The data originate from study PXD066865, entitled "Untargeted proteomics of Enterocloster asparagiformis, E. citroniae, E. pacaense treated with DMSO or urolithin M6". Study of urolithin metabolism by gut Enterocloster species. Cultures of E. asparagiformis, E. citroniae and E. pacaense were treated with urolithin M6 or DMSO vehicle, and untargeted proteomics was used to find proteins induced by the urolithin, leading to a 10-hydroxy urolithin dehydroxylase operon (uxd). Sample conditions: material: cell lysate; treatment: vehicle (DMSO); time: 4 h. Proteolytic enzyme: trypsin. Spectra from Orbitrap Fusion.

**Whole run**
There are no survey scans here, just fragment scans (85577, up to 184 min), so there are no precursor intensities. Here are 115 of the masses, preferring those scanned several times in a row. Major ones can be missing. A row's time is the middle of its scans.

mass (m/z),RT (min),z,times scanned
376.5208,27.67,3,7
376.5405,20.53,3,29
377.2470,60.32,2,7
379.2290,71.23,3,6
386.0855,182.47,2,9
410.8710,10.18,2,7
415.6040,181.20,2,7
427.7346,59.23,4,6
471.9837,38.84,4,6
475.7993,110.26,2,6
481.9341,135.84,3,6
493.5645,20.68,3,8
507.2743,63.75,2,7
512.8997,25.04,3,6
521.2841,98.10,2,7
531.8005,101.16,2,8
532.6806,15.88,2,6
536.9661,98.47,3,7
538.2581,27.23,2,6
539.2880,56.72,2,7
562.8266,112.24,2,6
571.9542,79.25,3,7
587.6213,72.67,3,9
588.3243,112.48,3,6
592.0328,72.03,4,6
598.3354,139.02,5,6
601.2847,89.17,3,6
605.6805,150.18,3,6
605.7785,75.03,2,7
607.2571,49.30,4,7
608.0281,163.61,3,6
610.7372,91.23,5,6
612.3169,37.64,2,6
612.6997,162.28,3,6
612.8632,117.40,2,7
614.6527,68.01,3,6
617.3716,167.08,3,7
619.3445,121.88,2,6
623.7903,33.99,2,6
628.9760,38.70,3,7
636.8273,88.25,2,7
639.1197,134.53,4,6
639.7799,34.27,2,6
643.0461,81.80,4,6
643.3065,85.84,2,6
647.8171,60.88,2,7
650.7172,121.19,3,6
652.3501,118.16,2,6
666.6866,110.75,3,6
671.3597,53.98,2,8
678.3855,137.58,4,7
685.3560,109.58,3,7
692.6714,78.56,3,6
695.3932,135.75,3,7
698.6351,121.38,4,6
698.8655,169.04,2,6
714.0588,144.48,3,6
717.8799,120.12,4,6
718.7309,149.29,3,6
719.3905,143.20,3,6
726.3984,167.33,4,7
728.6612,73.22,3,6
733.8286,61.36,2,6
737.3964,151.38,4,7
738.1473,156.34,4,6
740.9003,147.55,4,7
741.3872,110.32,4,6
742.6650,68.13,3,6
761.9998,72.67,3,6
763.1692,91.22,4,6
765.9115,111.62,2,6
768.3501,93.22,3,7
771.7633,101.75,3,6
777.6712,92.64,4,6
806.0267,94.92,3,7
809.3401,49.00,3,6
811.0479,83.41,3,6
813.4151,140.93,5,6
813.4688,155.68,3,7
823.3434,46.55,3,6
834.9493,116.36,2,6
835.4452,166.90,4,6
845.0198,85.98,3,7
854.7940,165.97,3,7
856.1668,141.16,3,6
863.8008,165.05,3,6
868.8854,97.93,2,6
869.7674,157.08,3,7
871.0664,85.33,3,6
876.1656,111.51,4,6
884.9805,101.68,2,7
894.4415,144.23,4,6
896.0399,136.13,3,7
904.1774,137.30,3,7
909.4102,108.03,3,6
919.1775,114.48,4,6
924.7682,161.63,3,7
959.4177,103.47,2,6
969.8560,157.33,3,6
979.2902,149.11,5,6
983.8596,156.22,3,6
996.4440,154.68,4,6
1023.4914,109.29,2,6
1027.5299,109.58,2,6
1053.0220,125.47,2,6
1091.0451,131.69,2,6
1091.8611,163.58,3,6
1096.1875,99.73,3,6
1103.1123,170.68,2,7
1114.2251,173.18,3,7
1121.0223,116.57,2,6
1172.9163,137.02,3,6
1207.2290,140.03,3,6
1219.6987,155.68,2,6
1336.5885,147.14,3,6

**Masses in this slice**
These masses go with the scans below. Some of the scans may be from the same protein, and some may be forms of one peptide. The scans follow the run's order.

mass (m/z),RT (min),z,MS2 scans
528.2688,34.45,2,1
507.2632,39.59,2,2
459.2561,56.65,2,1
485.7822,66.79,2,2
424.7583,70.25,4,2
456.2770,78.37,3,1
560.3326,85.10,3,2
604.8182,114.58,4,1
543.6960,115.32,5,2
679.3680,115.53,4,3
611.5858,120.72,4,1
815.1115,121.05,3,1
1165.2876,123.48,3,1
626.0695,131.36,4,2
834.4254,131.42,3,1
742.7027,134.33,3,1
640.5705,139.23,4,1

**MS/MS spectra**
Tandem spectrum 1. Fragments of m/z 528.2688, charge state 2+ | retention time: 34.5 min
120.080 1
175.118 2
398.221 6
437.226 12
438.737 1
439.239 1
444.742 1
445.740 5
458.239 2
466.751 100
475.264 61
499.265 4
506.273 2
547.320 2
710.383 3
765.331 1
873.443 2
Proposed sequence: (ac)-M(ox)RYTITGR
P(correct): 85%
Source protein: Ribosome hibernation promoting factor (raiA, A0A3E2V4D5, Enterocloster citroniae)
What each peak is: y6 (710.383) | y5 (547.320) | y1 (175.118)

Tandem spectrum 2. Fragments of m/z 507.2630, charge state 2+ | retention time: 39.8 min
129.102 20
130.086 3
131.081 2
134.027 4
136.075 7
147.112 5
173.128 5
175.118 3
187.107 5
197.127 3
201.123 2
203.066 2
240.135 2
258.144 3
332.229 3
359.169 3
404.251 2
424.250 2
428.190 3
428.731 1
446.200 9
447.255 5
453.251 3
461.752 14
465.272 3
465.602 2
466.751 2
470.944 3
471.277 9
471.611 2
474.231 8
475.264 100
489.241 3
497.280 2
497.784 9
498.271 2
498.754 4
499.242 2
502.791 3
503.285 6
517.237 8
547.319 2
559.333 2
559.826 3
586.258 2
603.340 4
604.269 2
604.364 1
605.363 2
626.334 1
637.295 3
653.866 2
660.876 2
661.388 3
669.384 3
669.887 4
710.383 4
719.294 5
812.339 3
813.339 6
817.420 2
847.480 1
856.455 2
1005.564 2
Proposed sequence: M(ox)RYTITGR
P(correct): 50%
Source protein: Ribosome hibernation promoting factor (raiA, A0A3E2V4D5, Enterocloster citroniae), if the peptide is right
What each peak is: parent-CH4SO++ (475.264) | Y immonium (136.075) | parent-NH3++ (498.754) | y6 (710.383) | y1 (175.118) | y5 (547.319)

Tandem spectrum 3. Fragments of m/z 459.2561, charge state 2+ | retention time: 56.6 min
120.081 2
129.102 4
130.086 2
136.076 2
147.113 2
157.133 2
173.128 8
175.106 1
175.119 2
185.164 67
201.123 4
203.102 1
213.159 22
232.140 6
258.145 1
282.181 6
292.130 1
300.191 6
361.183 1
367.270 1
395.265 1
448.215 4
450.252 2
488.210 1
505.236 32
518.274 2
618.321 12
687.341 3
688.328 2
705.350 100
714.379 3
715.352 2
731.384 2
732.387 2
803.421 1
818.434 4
Proposed sequence: VISLGSEGR
P(correct): 99%
Source protein: V-type ATP synthase alpha chain (atpA, C0DAB6, [Clostridium] asparagiforme)
What each peak is: y7 (705.350) | a2 (185.164) | y5 (505.236) | b2 (213.159) | y6 (618.321) | internal IS-CO (173.128) | b3-H2O (282.181) | y2 (232.140) | b3 (300.191) | internal IS (201.123) | y8 (818.434) | y4 (448.215) | y7-H2O (687.341) | y7-NH3 (688.328) | y1 (175.119) | parent-H2O++ (450.252) | y5-NH3 (488.210) | internal SLG (258.145) | b4-H2O (395.265) | y3 (361.183)

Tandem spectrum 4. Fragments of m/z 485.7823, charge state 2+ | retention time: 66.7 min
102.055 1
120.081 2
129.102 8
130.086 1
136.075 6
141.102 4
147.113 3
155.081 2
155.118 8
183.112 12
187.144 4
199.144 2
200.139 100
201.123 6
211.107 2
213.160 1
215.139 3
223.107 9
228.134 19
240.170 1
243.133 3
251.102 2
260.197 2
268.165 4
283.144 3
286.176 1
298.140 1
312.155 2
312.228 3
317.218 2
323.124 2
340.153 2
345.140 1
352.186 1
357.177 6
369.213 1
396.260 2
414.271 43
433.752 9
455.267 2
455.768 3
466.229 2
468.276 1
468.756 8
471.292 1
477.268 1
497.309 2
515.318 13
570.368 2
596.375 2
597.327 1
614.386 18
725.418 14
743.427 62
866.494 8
Proposed sequence: NIEVTPGLK
P(correct): 99%
Source protein: Ribosome hibernation promoting factor (raiA, A0A3E2V4D5, Enterocloster citroniae)
What each peak is: a2 (200.139) | y7 (743.427) | y4 (414.271) | b2 (228.134) | y6 (614.386) | y7-H2O (725.418) | y5 (515.318) | internal VT-H2O (183.112) | y1-H2O (129.102) | internal VT (201.123) | b3 (357.177) | internal PGL (268.165) | internal IE-CO (215.139) | y1 (147.113) | internal IE (243.133) | b2-NH3 (211.107) | y4-H2O (396.260) | y3 (317.218) | y5-H2O (497.309) | internal PG (155.081) | y2 (260.197) | b3-NH3 (340.153) | y6-H2O (596.375) | parent-NH3++ (477.268) | y1-NH3 (130.086) | E immonium (102.055) | internal TPGL (369.213)

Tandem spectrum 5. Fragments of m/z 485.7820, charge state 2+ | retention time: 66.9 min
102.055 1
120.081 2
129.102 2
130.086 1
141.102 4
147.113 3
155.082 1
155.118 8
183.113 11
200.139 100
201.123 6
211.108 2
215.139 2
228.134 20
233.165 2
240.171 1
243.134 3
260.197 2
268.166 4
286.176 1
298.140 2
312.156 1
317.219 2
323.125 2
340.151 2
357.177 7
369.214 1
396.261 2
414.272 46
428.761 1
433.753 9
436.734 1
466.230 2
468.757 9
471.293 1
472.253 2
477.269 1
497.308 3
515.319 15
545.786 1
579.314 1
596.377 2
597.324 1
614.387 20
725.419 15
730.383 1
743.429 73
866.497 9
The same precursor as scan 4 and at about the same time. The peaks in common include scan 4's b3, y1, y2, y3, y4, y5, y6 and y7.
Proposed sequence: NIEVTPGLK
P(correct): 99%
Source protein: Ribosome hibernation promoting factor (raiA, A0A3E2V4D5, Enterocloster citroniae)
What each peak is: a2 (200.139) | y7 (743.429) | y4 (414.272) | y6 (614.387) | b2 (228.134) | y7-H2O (725.419) | y5 (515.319) | internal VT-H2O (183.113) | b3 (357.177) | internal VT (201.123) | internal PGL (268.166) | internal IE (243.134) | y5-H2O (497.308) | y1 (147.113) | y4-H2O (396.261) | internal IE-CO (215.139) | b2-NH3 (211.108) | y1-H2O (129.102) | y6-H2O (596.377) | y3 (317.219) | y2 (260.197) | b3-NH3 (340.151) | y8++ (428.761) | parent-NH3++ (477.269) | E immonium (102.055) | internal PG (155.082) | internal TPGL (369.214) | y1-NH3 (130.086)

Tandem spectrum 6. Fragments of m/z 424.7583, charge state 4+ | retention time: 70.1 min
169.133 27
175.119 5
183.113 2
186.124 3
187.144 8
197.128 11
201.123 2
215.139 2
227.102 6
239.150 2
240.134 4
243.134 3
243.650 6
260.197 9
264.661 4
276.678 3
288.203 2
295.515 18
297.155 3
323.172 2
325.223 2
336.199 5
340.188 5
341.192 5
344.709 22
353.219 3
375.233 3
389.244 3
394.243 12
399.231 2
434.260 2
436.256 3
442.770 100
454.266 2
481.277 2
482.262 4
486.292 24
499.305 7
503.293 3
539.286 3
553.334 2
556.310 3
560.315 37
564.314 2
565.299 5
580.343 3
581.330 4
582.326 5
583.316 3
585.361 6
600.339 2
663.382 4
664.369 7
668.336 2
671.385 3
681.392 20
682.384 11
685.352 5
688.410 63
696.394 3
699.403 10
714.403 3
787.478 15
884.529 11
Proposed sequence: QKIEVTIPVKGNTIR
P(correct): 99%
Source protein: Ribosome hibernation promoting factor (raiA, A0A3E2V4D5, Enterocloster citroniae)
What each peak is: y8++ (442.770) | y6 (688.410) | y5 (560.315) | internal PV-CO (169.133) | y6++ (344.709) | b6-H2O (681.392) | y8+++ (295.515) | y7 (787.478) | y7++ (394.243) | internal PV (197.128) | y8 (884.529) | b6 (699.403) | internal TI-CO (187.144) | y1 (175.119) | y6-NH3++ (336.199) | b2-NH3 (240.134) | b5-NH3 (581.330) | b4-NH3 (482.262) | internal IE (243.134) | y6-NH3 (671.385) | b3-NH3 (353.219) | y3-H2O++ (186.124) | y4 (503.293) | b13-NH3++ (696.394) | b5-H2O (580.343) | internal VT (201.123) | y2 (288.203) | internal PVK (325.223) | internal VT-H2O (183.113) | internal TI (215.139) | b2-H2O (239.150) | y8-NH3++ (434.260) | b4-H2O (481.277)
Looks chimeric with: GKEQIEVPELK (3+), giving y2 (260.197) | y4 (486.292) | b5 (556.310) | y5 (585.361) | b6 (685.352) | y6 (714.403)

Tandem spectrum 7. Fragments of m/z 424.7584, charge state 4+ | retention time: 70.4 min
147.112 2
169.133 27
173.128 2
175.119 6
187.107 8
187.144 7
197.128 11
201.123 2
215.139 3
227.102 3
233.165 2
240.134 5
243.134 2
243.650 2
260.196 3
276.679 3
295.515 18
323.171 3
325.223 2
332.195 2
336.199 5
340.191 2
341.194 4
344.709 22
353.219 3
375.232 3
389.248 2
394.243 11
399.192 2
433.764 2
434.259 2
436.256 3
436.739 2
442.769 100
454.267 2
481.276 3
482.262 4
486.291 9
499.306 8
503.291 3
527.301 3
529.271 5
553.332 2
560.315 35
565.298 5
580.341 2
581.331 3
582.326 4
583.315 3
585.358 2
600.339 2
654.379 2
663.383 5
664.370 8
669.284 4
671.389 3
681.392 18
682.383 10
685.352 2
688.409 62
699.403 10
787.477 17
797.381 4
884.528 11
The same precursor as scan 6 and at about the same time. Shared peaks include scan 6's y5, y6, y6++, y7, y7++, y8, y8++ and y8+++.
Proposed sequence: QKIEVTIPVKGNTIR
P(correct): 99%
Source protein: Ribosome hibernation promoting factor (raiA, A0A3E2V4D5, Enterocloster citroniae)
What each peak is: y8++ (442.769) | y6 (688.409) | y5 (560.315) | internal PV-CO (169.133) | y6++ (344.709) | y8+++ (295.515) | b6-H2O (681.392) | y7 (787.477) | y7++ (394.243) | internal PV (197.128) | y8 (884.528) | b6-NH3 (682.383) | b6 (699.403) | y9++ (499.306) | internal TI-CO (187.144) | y1 (175.119) | b2-NH3 (240.134) | y6-NH3++ (336.199) | b4-NH3 (482.262) | b5-NH3 (581.331) | y6-NH3 (671.389) | b3-NH3 (353.219) | y4 (503.291) | internal TI (215.139) | b4-H2O (481.276) | b5-H2O (580.341) | y3 (389.248) | internal IE (243.134) | internal VT (201.123) | internal PVK (325.223) | y8-NH3++ (434.259) | internal VT-CO (173.128) | b12++ (654.379) | y8-H2O++ (433.764)

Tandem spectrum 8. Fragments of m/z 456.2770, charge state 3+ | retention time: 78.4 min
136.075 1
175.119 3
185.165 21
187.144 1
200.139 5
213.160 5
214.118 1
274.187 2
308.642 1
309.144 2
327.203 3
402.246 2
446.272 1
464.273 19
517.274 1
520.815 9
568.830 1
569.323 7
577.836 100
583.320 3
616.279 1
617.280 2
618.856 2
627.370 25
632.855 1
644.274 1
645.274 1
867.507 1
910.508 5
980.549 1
Proposed sequence: LVNLPVRETIGR
P(correct): 99%
Source protein: V-type ATP synthase alpha chain (atpA, C0DAB6, [Clostridium] asparagiforme)
What each peak is: y10++ (577.836) | y11++ (627.370) | a2 (185.165) | y8++ (464.273) | y9++ (520.815) | y10-NH3++ (569.323) | y8-NH3 (910.508) | b2 (213.160) | b3 (327.203) | internal PVRET (583.320) | y1 (175.119) | y11-NH3++ (618.856) | internal VN (214.118) | y10-H2O++ (568.830) | y4 (446.272)

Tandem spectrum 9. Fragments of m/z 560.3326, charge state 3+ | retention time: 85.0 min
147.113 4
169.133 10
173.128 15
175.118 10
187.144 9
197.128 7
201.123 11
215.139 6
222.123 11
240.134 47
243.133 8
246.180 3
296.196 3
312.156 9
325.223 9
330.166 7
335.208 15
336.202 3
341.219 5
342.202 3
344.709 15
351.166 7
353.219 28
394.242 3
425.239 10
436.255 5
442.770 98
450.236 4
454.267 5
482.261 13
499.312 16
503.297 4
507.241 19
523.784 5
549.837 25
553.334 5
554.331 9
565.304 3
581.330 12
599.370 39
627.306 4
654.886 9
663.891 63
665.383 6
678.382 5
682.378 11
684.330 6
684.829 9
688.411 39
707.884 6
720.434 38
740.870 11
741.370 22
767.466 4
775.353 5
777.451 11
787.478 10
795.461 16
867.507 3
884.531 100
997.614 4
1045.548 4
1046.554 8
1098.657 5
Relative to scan 6, this peptide measures about 17.03 Da lighter. The peaks in common include that scan's y1, y4, y6, y6++, y7, y7++, y8 and y8++. Shifted by that mass: that scan's b6 to 682.378.
Proposed sequence: (pyro)-QKIEVTIPVKGNTIR
P(correct): 99%
Source protein: Ribosome hibernation promoting factor (raiA, A0A3E2V4D5, Enterocloster citroniae)
What each peak is: y8 (884.531) | y8++ (442.770) | y12++ (663.891) | b2 (240.134) | y11++ (599.370) | y6 (688.411) | y13++ (720.434) | b3 (353.219) | y10++ (549.837) | b7 (795.461) | y9++ (499.312) | internal VT-CO (173.128) | y6++ (344.709) | b3-H2O (335.208) | b4 (482.261) | b5 (581.330) | internal VT (201.123) | b6 (682.378) | b7-H2O (777.451) | b2-H2O (222.123) | y7 (787.478) | y1 (175.118) | internal PV-CO (169.133) | internal TI-CO (187.144) | y12-H2O++ (654.886) | a3 (325.223) | parent-H2O+++ (554.331) | internal EVT-H2O (312.156) | internal IE (243.133) | internal EVT (330.166) | internal PV (197.128) | internal TI (215.139) | a5 (553.334) | y10 (1098.657) | a4 (454.267) | y9 (997.614) | y4 (503.297) | a7 (767.466) | y7++ (394.242) | internal IEV (342.202) | y8-NH3 (867.507)

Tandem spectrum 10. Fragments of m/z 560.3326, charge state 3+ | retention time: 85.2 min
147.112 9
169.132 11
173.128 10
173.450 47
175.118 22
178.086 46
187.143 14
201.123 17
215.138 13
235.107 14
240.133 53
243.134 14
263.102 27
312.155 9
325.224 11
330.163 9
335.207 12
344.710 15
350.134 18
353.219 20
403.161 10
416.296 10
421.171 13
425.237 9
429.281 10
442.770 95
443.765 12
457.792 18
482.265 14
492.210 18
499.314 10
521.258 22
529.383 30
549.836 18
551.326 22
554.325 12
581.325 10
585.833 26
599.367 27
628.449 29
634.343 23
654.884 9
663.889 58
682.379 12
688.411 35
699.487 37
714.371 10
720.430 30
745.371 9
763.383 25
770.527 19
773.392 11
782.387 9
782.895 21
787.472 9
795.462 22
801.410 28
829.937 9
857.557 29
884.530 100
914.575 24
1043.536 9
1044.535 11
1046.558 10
The same precursor as scan 9 and at about the same time. Recurring here: that scan's y7, y8, y8++, y9++, y10++, y11++, y12++ and y13++.
Proposed sequence: (pyro)-QKIEVTIPVKGNTIR
P(correct): 99%
Source protein: Ribosome hibernation promoting factor (raiA, A0A3E2V4D5, Enterocloster citroniae)
What each peak is: y8 (884.530) | y8++ (442.770) | y12++ (663.889) | b2 (240.133) | y6 (688.411) | y13++ (720.430) | y11++ (599.367) | y1 (175.118) | b7 (795.462) | b10-H2O++ (551.326) | b3 (353.219) | y10++ (549.836) | internal VT (201.123) | y6++ (344.710) | internal IE (243.134) | internal TI-CO (187.143) | b4 (482.265) | internal TI (215.138) | b6 (682.379) | b3-H2O (335.207) | parent-H2O+++ (554.325) | a3 (325.224) | b5 (581.325) | internal VT-CO (173.128) | y9++ (499.314) | y7 (787.472) | y12-H2O++ (654.884)

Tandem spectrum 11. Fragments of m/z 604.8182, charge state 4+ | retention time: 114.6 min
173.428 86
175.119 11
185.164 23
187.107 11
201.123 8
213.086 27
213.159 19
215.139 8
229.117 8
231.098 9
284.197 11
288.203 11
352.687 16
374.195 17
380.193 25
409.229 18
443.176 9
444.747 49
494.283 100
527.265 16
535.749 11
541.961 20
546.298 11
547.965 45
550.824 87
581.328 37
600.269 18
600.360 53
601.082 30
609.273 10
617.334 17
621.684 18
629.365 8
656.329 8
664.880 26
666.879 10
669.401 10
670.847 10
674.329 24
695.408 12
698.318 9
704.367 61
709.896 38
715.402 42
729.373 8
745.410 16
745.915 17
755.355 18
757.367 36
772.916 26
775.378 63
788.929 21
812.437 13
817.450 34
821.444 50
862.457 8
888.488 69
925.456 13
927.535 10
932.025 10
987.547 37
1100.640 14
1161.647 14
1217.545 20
Proposed sequence: LEHFFTPDTEVIVALSAQKDR
P(correct): 99%
Source protein: Ribosome hibernation promoting factor (raiA, A0A3E2V4D5, Enterocloster citroniae)
What each peak is: y9++ (494.283) | y10++ (550.824) | y8 (888.488) | b6 (775.378) | y6 (704.367) | y11++ (600.360) | y15++ (821.444) | y8++ (444.747) | y15+++ (547.965) | y13++ (715.402) | b6-H2O (757.367) | y7 (817.450) | internal PD (213.086) | y14++ (772.916) | y12++ (664.880) | b3 (380.193) | b5 (674.329) | internal VI-CO (185.164) | b10 (1217.545) | internal VI (213.159) | b10-H2O++ (600.269) | y7++ (409.229) | y5 (617.334) | y6++ (352.687) | b4 (527.265) | y10 (1100.640) | y15-H2O++ (812.437) | y4 (546.298) | y1 (175.119) | b9-H2O++ (535.749) | internal IVA (284.197) | b10++ (609.273) | internal PDTE (443.176) | internal TE (231.098) | internal EV (229.117) | internal LS (201.123) | a2 (215.139)

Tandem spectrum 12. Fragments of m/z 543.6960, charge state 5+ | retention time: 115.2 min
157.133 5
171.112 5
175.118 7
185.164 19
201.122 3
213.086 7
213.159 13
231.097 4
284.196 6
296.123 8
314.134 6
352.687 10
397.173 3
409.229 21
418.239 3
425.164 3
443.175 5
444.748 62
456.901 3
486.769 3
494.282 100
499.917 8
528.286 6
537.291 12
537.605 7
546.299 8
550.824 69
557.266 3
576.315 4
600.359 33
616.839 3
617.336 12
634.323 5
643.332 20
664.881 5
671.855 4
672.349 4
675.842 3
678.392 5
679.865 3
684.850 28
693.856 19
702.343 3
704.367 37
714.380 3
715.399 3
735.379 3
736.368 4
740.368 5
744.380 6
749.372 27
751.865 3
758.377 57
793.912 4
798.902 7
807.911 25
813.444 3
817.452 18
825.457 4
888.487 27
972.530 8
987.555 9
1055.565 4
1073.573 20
Relative to scan 11, this peptide measures about 298.20 Da heavier. Shared peaks include that scan's y7++, y8, y8++, y9++, y10++, y11++, y12++ and y13++. Shifted by that mass, divided by the ion's charge: scan 11's b3 to 678.392 (b6 here), b4 to 825.457 (b7 here), b5 to 972.530 (b8 here), b6 to 1073.573 (b9 here), b10++ to 758.377 (b13++ here).
Proposed sequence: IGKLEHFFTPDTEVIVALSAQKDR
P(correct): 99%
Source protein: Ribosome hibernation promoting factor (raiA, A0A3E2V4D5, Enterocloster citroniae)
What each peak is: y9++ (494.282) | y10++ (550.824) | y8++ (444.748) | b13++ (758.377) | y6 (704.367) | y11++ (600.359) | b12-H2O++ (684.850) | b13-H2O++ (749.372) | y8 (888.487) | b14++ (807.911) | y7++ (409.229) | b11++ (643.332) | b9 (1073.573) | b12++ (693.856) | internal VI-CO (185.164) | y7 (817.452) | internal VI (213.159) | b9++ (537.291) | y5 (617.336) | y6++ (352.687) | y9 (987.555) | y4 (546.299) | internal TPD-H2O (296.123) | b8 (972.530) | y1 (175.118) | b14-H2O++ (798.902) | internal PD (213.086) | internal IVA (284.196) | y4-H2O (528.286) | internal TPD (314.134) | internal PDTE (443.175) | b2 (171.112) | b6 (678.392) | y12++ (664.881) | b11-H2O++ (634.323) | b9-H2O (1055.565) | internal TE (231.097) | b7 (825.457) | y3 (418.239) | y13++ (715.399) | b8++ (486.769) | internal LS (201.122)

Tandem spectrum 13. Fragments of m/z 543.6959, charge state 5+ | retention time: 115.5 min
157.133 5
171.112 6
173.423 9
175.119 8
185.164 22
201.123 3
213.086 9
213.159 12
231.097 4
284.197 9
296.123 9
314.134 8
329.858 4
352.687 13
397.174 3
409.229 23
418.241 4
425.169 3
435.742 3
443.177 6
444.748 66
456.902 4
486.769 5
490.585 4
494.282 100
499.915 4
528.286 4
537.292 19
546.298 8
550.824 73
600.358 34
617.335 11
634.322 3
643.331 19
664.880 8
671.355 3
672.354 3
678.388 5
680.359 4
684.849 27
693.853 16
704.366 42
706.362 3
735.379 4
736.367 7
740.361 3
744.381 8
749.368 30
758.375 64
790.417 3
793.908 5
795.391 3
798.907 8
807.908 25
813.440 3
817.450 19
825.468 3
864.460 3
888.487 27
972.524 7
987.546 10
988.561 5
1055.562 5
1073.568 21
Same precursor as scan 12 and at about the same time. The peaks in common include scan 12's y7, y7++, y8, y8++, y9++, y10++, y11++ and y12++.
Proposed sequence: IGKLEHFFTPDTEVIVALSAQKDR
P(correct): 99%
Source protein: Ribosome hibernation promoting factor (raiA, A0A3E2V4D5, Enterocloster citroniae)
What each peak is: y9++ (494.282) | y10++ (550.824) | y8++ (444.748) | b13++ (758.375) | y6 (704.366) | y11++ (600.358) | b13-H2O++ (749.368) | b12-H2O++ (684.849) | y8 (888.487) | b14++ (807.908) | y7++ (409.229) | internal VI-CO (185.164) | b9 (1073.568) | b11++ (643.331) | b9++ (537.292) | y7 (817.450) | b12++ (693.853) | y6++ (352.687) | internal VI (213.159) | y5 (617.335) | internal TPD-H2O (296.123) | internal IVA (284.197) | internal PD (213.086) | y1 (175.119) | y12++ (664.880) | y4 (546.298) | b14-H2O++ (798.907) | internal TPD (314.134) | b8 (972.524) | b2 (171.112) | internal PDTE (443.177) | b9-H2O (1055.562) | b6 (678.388) | b8++ (486.769) | internal TE (231.097) | y4-H2O (528.286) | y3 (418.241) | y9+++ (329.858) | y8-H2O++ (435.742) | b11-H2O++ (634.322) | b7 (825.468) | b15++ (864.460) | internal LS (201.123)

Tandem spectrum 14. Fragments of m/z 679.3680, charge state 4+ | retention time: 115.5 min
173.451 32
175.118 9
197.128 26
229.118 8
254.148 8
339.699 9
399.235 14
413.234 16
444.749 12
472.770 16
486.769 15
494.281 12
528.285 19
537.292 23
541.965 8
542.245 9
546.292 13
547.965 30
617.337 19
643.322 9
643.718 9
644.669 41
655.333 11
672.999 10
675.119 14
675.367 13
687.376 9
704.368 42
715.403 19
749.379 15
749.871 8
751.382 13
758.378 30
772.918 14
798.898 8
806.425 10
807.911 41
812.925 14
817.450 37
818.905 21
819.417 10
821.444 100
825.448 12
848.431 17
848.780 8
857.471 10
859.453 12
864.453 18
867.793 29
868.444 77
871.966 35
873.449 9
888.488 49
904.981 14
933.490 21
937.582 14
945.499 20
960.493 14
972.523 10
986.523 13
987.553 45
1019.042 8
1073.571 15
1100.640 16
The same neutral mass as scan 13, in a different charge state and at about the same time. The peaks in common include that scan's y1, y4, y5, y6, y7, y8, y8++ and y9++.
Proposed sequence: IGKLEHFFTPDTEVIVALSAQKDR
P(correct): 99%
Source protein: Ribosome hibernation promoting factor (raiA, A0A3E2V4D5, Enterocloster citroniae)
What each peak is: y15++ (821.444) | y8 (888.488) | y9 (987.553) | y6 (704.368) | b14++ (807.911) | y7 (817.450) | y16++ (871.966) | y15+++ (547.965) | b13++ (758.378) | y23+++ (867.793) | b9++ (537.292) | y17++ (945.499) | y4-H2O (528.285) | y5 (617.337) | y13++ (715.403) | b15++ (864.453) | y10 (1100.640) | b7++ (413.234) | b8++ (486.769) | b13-H2O++ (749.379) | b9 (1073.571) | y14++ (772.918) | b16-H2O++ (904.981) | y15-NH3++ (812.925) | parent-NH3++++ (675.119) | parent-NH3++++ M+1 (675.367) | y4 (546.292) | y8++ (444.749) | y9++ (494.281) | internal PDTEVI (655.333) | b8 (972.523) | y1 (175.118) | b6++ (339.699) | internal PDTEV (542.245) | b13-NH3++ (749.871) | internal EV (229.118) | y18++ (1019.042) | b14-H2O++ (798.898) | y22+++ (848.780)

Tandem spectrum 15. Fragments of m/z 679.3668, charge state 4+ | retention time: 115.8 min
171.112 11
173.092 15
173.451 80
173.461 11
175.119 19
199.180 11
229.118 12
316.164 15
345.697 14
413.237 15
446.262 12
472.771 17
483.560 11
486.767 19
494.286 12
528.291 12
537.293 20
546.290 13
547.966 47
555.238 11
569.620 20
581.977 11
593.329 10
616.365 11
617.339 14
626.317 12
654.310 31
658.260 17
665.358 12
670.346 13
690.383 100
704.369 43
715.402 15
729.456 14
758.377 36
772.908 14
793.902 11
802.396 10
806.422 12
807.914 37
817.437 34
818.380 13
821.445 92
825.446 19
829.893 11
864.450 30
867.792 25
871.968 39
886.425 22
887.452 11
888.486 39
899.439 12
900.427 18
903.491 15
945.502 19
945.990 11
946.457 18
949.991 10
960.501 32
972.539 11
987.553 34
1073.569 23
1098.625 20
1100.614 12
Same precursor as scan 14 and at about the same time. The peaks in common include scan 14's y9++, y13++, y14++, y15++, y15+++, y16++, y17++ and y23+++.
Proposed sequence: IGKLEHFFTPDTEVIVALSAQKDR
P(correct): 99%
Source protein: Ribosome hibernation promoting factor (raiA, A0A3E2V4D5, Enterocloster citroniae)
What each peak is: y15++ (821.445) | y15+++ (547.966) | y6 (704.369) | y8 (888.486) | y16++ (871.968) | b14++ (807.914) | b13++ (758.377) | y7 (817.437) | y9 (987.553) | b15++ (864.450) | y23+++ (867.792) | b9 (1073.569) | b9++ (537.293) | y1 (175.119) | y17++ (945.502) | b8++ (486.767) | b7 (825.446) | y13++ (715.402) | b7++ (413.237) | y14++ (772.908) | y5 (617.339) | y4 (546.290) | y4-H2O (528.291) | y9++ (494.286) | internal EV (229.118) | b8 (972.539) | b2 (171.112)

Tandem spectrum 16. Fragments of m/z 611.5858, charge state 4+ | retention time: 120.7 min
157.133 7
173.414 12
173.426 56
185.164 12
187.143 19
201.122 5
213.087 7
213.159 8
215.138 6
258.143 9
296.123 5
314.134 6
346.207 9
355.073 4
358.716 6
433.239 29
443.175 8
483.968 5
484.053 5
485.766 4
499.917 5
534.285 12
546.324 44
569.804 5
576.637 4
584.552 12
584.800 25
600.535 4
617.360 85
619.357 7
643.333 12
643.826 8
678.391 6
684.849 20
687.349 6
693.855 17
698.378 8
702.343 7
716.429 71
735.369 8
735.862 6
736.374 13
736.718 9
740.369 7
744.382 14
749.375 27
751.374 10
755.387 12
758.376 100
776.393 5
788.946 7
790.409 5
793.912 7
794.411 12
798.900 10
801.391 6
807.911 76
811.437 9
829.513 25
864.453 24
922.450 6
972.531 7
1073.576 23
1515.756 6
Against scan 15, this peptide measures about 271.12 Da lighter. Recurring here: that scan's b8, b9, b13++, b14++ and b15++. Moved by the same mass: scan 15's y5 to 346.207 (y3 here), y6 to 433.239 (y4 here), y7 to 546.324 (y5 here), y8 to 617.360 (y6 here), y9 to 716.429 (y7 here).
Proposed sequence: IGKLEHFFTPDTEVIVALSAQK
P(correct): 99%
Source protein: Ribosome hibernation promoting factor (raiA, A0A3E2V4D5, Enterocloster citroniae)
What each peak is: b13++ (758.376) | y6 (617.360) | b14++ (807.911) | y7 (716.429) | y5 (546.324) | y4 (433.239) | b13-H2O++ (749.375) | y8 (829.513) | b15++ (864.453) | b9 (1073.576) | b12-H2O++ (684.849) | b12++ (693.855) | b11++ (643.333) | internal VI-CO (185.164) | b14-H2O++ (798.900) | y3 (346.207) | y2-NH3 (258.143) | internal PDTE (443.175) | internal VI (213.159) | b8 (972.531) | internal PD (213.087) | internal TPD (314.134) | b6 (678.391) | b13 (1515.756) | y7++ (358.716) | internal TPD-H2O (296.123) | internal LS (201.122) | b15+++ (576.637)

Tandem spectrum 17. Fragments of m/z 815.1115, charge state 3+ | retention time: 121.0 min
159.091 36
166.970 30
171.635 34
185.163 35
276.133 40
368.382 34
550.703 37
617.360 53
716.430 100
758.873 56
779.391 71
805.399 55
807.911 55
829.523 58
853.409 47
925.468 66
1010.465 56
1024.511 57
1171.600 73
Same neutral mass as scan 16, at another charge and at about the same time. The peaks in common include that scan's b14++, y6, y7 and y8.
Proposed sequence: IGKLEHFFTPDTEVIVALSAQK
P(correct): 60%
Source protein: Ribosome hibernation promoting factor (raiA, A0A3E2V4D5, Enterocloster citroniae), if the peptide is right
What each peak is: y7 (716.430) | y8 (829.523) | b14++ (807.911) | y6 (617.360)

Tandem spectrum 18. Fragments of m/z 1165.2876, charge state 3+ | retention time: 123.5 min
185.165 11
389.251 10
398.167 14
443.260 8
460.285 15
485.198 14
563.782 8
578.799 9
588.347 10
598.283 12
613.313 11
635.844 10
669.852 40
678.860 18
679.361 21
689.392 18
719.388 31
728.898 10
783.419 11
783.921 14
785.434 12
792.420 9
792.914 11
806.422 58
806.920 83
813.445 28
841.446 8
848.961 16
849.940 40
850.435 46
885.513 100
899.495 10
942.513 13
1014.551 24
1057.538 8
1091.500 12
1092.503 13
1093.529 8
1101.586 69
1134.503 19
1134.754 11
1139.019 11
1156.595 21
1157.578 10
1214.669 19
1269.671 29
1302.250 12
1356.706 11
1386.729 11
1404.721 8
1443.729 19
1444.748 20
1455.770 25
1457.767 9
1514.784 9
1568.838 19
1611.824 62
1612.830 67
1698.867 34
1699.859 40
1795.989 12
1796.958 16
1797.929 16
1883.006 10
Proposed sequence: VISLGSEGREGALSVIGAVSPAGGDISEPVTQATLR
P(correct): 99%
Source protein: V-type ATP synthase alpha chain (atpA, C0DAB6, [Clostridium] asparagiforme)
What each peak is: y8 (885.513) | y16++ M+1 (806.920) | y10 (1101.586) | y16 M+1 (1612.830) | y16 (1611.824) | y16++ (806.422) | y17++ M+1 (850.435) | y17 M+1 (1699.859) | y17++ (849.940) | b14-H2O++ (669.852) | y17 (1698.867) | b15-H2O++ (719.388) | b13 (1269.671) | b17++ (813.445) | b15 (1455.770) | y9 (1014.551) | b14++ M+1 (679.361) | b12 (1156.595) | b31-H2O++ (1444.748) | y11 (1214.669) | b16 (1568.838) | y14 (1443.729) | y6 (689.392) | b14++ (678.860) | b18++ (848.961) | y18 (1797.929) | y4 (460.285) | internal PAGGD (398.167) | b19 (1795.989) | y13 (1386.729) | a2 (185.165) | b14 (1356.706) | b9 (899.495) | y3 (389.251) | b20 (1883.006) | y5 (588.347) | b12++ (578.799) | y15 (1514.784) | y29++ (1404.721) | y8++ (443.260)

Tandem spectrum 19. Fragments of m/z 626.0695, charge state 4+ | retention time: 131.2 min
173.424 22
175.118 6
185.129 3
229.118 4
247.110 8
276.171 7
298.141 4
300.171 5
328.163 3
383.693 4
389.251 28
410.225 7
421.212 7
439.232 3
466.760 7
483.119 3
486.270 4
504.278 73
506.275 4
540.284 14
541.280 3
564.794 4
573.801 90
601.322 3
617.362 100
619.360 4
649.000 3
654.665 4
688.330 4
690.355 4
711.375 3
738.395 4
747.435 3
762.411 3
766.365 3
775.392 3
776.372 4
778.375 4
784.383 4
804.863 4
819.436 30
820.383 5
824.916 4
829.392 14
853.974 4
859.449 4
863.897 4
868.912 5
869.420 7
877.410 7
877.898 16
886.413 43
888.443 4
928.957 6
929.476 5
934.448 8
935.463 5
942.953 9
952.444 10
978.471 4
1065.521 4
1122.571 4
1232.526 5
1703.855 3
Proposed sequence: FKYTPEGELDKAYDNILDTLR
P(correct): 99%
Source protein: V-type ATP synthase alpha chain (atpA, C0DAB6, [Clostridium] asparagiforme)
What each peak is: y5 (617.362) | y4 (504.278) | b15++ (886.413) | y3 (389.251) | b15-NH3++ (877.898) | b14++ (829.392) | b4 (540.284) | b8 (952.444) | b16++ (942.953) | b15-H2O++ (877.410) | b2 (276.171) | y1 (175.118) | b14-H2O++ (820.383) | y4-H2O (486.270) | y9 (1122.571) | internal LD (229.118) | b6++ (383.693) | y15-H2O++ (859.449) | b9 (1065.521) | y17+++ (654.665) | b12++ (690.355) | b6 (766.365) | b3 (439.232)

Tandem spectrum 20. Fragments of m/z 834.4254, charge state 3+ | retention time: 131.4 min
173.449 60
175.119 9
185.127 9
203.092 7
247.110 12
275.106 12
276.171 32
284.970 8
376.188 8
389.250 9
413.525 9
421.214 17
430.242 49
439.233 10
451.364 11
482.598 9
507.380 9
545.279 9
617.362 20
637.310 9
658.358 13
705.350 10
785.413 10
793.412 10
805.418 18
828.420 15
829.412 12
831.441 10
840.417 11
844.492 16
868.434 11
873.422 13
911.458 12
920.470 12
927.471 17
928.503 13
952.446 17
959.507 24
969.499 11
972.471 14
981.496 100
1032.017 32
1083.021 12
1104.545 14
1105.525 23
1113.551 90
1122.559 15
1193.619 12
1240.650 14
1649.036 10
Same neutral mass as scan 19, in a different charge state and at about the same time. The peaks in common include scan 19's b2, b3, b8, y1, y3 and y5.
Proposed sequence: FKYTPEGELDKAYDNILDTLR
P(correct): 99%
Source protein: V-type ATP synthase alpha chain (atpA, C0DAB6, [Clostridium] asparagiforme)
What each peak is: y17++ (981.496) | y19++ (1113.551) | y18++ (1032.017) | b2 (276.171) | y8 (959.507) | y5 (617.362) | b8 (952.446) | y7 (844.492) | parent-H2O+++ (828.420) | y19-H2O++ (1104.545) | y10 (1193.619) | y15++ (868.434) | b3 (439.233) | y1 (175.119) | y3 (389.250)

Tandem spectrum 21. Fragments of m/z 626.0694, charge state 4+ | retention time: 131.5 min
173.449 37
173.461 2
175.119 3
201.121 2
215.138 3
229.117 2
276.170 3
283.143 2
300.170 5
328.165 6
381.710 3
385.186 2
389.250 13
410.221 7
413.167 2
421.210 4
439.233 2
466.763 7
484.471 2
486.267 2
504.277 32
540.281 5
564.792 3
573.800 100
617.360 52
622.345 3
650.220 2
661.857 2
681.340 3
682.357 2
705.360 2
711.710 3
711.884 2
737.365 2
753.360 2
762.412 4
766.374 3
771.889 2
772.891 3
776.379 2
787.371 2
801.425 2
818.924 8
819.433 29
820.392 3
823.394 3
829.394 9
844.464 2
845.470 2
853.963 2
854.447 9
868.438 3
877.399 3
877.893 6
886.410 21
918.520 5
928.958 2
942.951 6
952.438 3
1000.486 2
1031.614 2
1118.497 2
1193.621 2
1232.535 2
Same precursor as scan 19 and at about the same time. The peaks in common include that scan's b8, b14++, b15++, b16++, y1, y3, y4 and y5.
Proposed sequence: FKYTPEGELDKAYDNILDTLR
P(correct): 99%
Source protein: V-type ATP synthase alpha chain (atpA, C0DAB6, [Clostridium] asparagiforme)
What each peak is: y5 (617.360) | y4 (504.277) | b15++ (886.410) | y3 (389.250) | b14++ (829.394) | b16++ (942.951) | b15-NH3++ (877.893) | b4 (540.281) | y15++ (868.438) | b6 (766.374) | b15-H2O++ (877.399) | b12-H2O++ (681.340) | b2 (276.170) | y1 (175.119) | b8 (952.438) | b7 (823.394) | b14-H2O++ (820.392) | y4-H2O (486.267) | b3 (439.233) | internal PEGE (413.167) | b20+++ (776.379) | y10 (1193.621)

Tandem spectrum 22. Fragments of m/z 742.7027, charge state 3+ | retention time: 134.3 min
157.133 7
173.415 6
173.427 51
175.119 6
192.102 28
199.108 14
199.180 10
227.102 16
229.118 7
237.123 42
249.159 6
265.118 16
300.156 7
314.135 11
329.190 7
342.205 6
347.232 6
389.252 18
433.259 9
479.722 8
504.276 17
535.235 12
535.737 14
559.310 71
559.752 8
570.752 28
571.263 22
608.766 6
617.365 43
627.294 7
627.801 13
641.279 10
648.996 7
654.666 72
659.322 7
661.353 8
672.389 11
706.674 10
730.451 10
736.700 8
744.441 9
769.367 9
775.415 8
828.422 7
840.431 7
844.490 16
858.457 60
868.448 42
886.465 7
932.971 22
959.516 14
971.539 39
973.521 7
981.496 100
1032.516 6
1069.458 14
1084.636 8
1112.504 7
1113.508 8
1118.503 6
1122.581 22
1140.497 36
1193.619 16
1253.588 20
Relative to scan 21, this peptide measures about 275.16 Da lighter. Shared peaks include that scan's y1, y3, y4, y5, y10 and y15++. Shifted by that mass: scan 21's b4 to 265.118 (b2 here).
Proposed sequence: YTPEGELDKAYDNILDTLR
P(correct): 99%
Source protein: V-type ATP synthase alpha chain (atpA, C0DAB6, [Clostridium] asparagiforme)
What each peak is: y17++ (981.496) | y17+++ (654.666) | y5 (617.365) | y15++ (868.448) | a2 (237.123) | y16++ (932.971) | y9 (1122.581) | y3 (389.252) | y4 (504.276) | b2 (265.118) | y7 (844.490) | y10 (1193.619) | y8 (959.516) | internal PEGELD (641.279) | y6 (730.451) | y11++ (661.353) | parent-H2O+++ (736.700) | y13++ (775.415) | internal GEL (300.156) | internal ILD (342.205) | y1 (175.119)

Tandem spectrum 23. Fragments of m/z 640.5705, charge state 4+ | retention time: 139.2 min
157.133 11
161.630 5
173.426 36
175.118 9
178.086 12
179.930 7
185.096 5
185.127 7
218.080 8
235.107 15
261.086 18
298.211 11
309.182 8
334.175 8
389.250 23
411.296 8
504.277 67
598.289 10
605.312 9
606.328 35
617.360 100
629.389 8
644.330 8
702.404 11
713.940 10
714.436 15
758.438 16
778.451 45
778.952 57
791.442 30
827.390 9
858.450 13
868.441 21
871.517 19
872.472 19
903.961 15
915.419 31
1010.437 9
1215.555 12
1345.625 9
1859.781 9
Proposed sequence: FK(cm)YTPEGELDKAYDNILDTLR
P(correct): 40%
Source protein: V-type ATP synthase alpha chain (atpA, C0DAB6, [Clostridium] asparagiforme), if the peptide is right
What each peak is: y5 (617.360) | y4 (504.277) | b15++ (915.419) | y3 (389.250) | y15++ (868.441) | b4 (598.289) | b8 (1010.437) | y1 (175.118) | b2 (334.175) | y5++ (309.182)

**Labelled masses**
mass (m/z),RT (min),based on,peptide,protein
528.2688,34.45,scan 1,(ac)-M(ox)RYTITGR,raiA
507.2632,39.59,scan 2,M(ox)RYTITGR (only a guess),"raiA, if the peptide is right"
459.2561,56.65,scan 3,VISLGSEGR,atpA
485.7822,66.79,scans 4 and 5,NIEVTPGLK,raiA
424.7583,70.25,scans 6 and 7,QKIEVTIPVKGNTIR,raiA
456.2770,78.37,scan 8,LVNLPVRETIGR,atpA
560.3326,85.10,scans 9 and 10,(pyro)-QKIEVTIPVKGNTIR,raiA
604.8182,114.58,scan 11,LEHFFTPDTEVIVALSAQKDR,raiA
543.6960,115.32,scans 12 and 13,IGKLEHFFTPDTEVIVALSAQKDR,raiA
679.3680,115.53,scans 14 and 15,IGKLEHFFTPDTEVIVALSAQKDR,raiA
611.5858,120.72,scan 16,IGKLEHFFTPDTEVIVALSAQK,raiA
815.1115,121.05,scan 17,IGKLEHFFTPDTEVIVALSAQK (uncertain),"raiA, if the peptide is right"
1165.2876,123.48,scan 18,VISLGSEGREGALSVIGAVSPAGGDISEPVTQATLR,atpA
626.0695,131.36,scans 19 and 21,FKYTPEGELDKAYDNILDTLR,atpA
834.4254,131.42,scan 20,FKYTPEGELDKAYDNILDTLR,atpA
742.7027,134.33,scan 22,YTPEGELDKAYDNILDTLR,atpA
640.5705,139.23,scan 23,FK(cm)YTPEGELDKAYDNILDTLR (only a guess),"atpA, if the peptide is right"

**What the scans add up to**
- Scans 1, 4, 5, 6, 7, 9, 10, 11, 12, 13, 14, 15 and 16: 6 peptides of Ribosome hibernation promoting factor (raiA, A0A3E2V4D5, Enterocloster citroniae). These scans cover residues 1-17 and 24-62 of its 176 residues. Scans 2 and 17 may belong here too.
- Scans 3, 8, 18, 19, 20, 21 and 22: 5 peptides of V-type ATP synthase alpha chain (atpA, C0DAB6, [Clostridium] asparagiforme). These scans cover residues 373-408 and 545-577 of its 590 residues. Scan 23 may belong here too.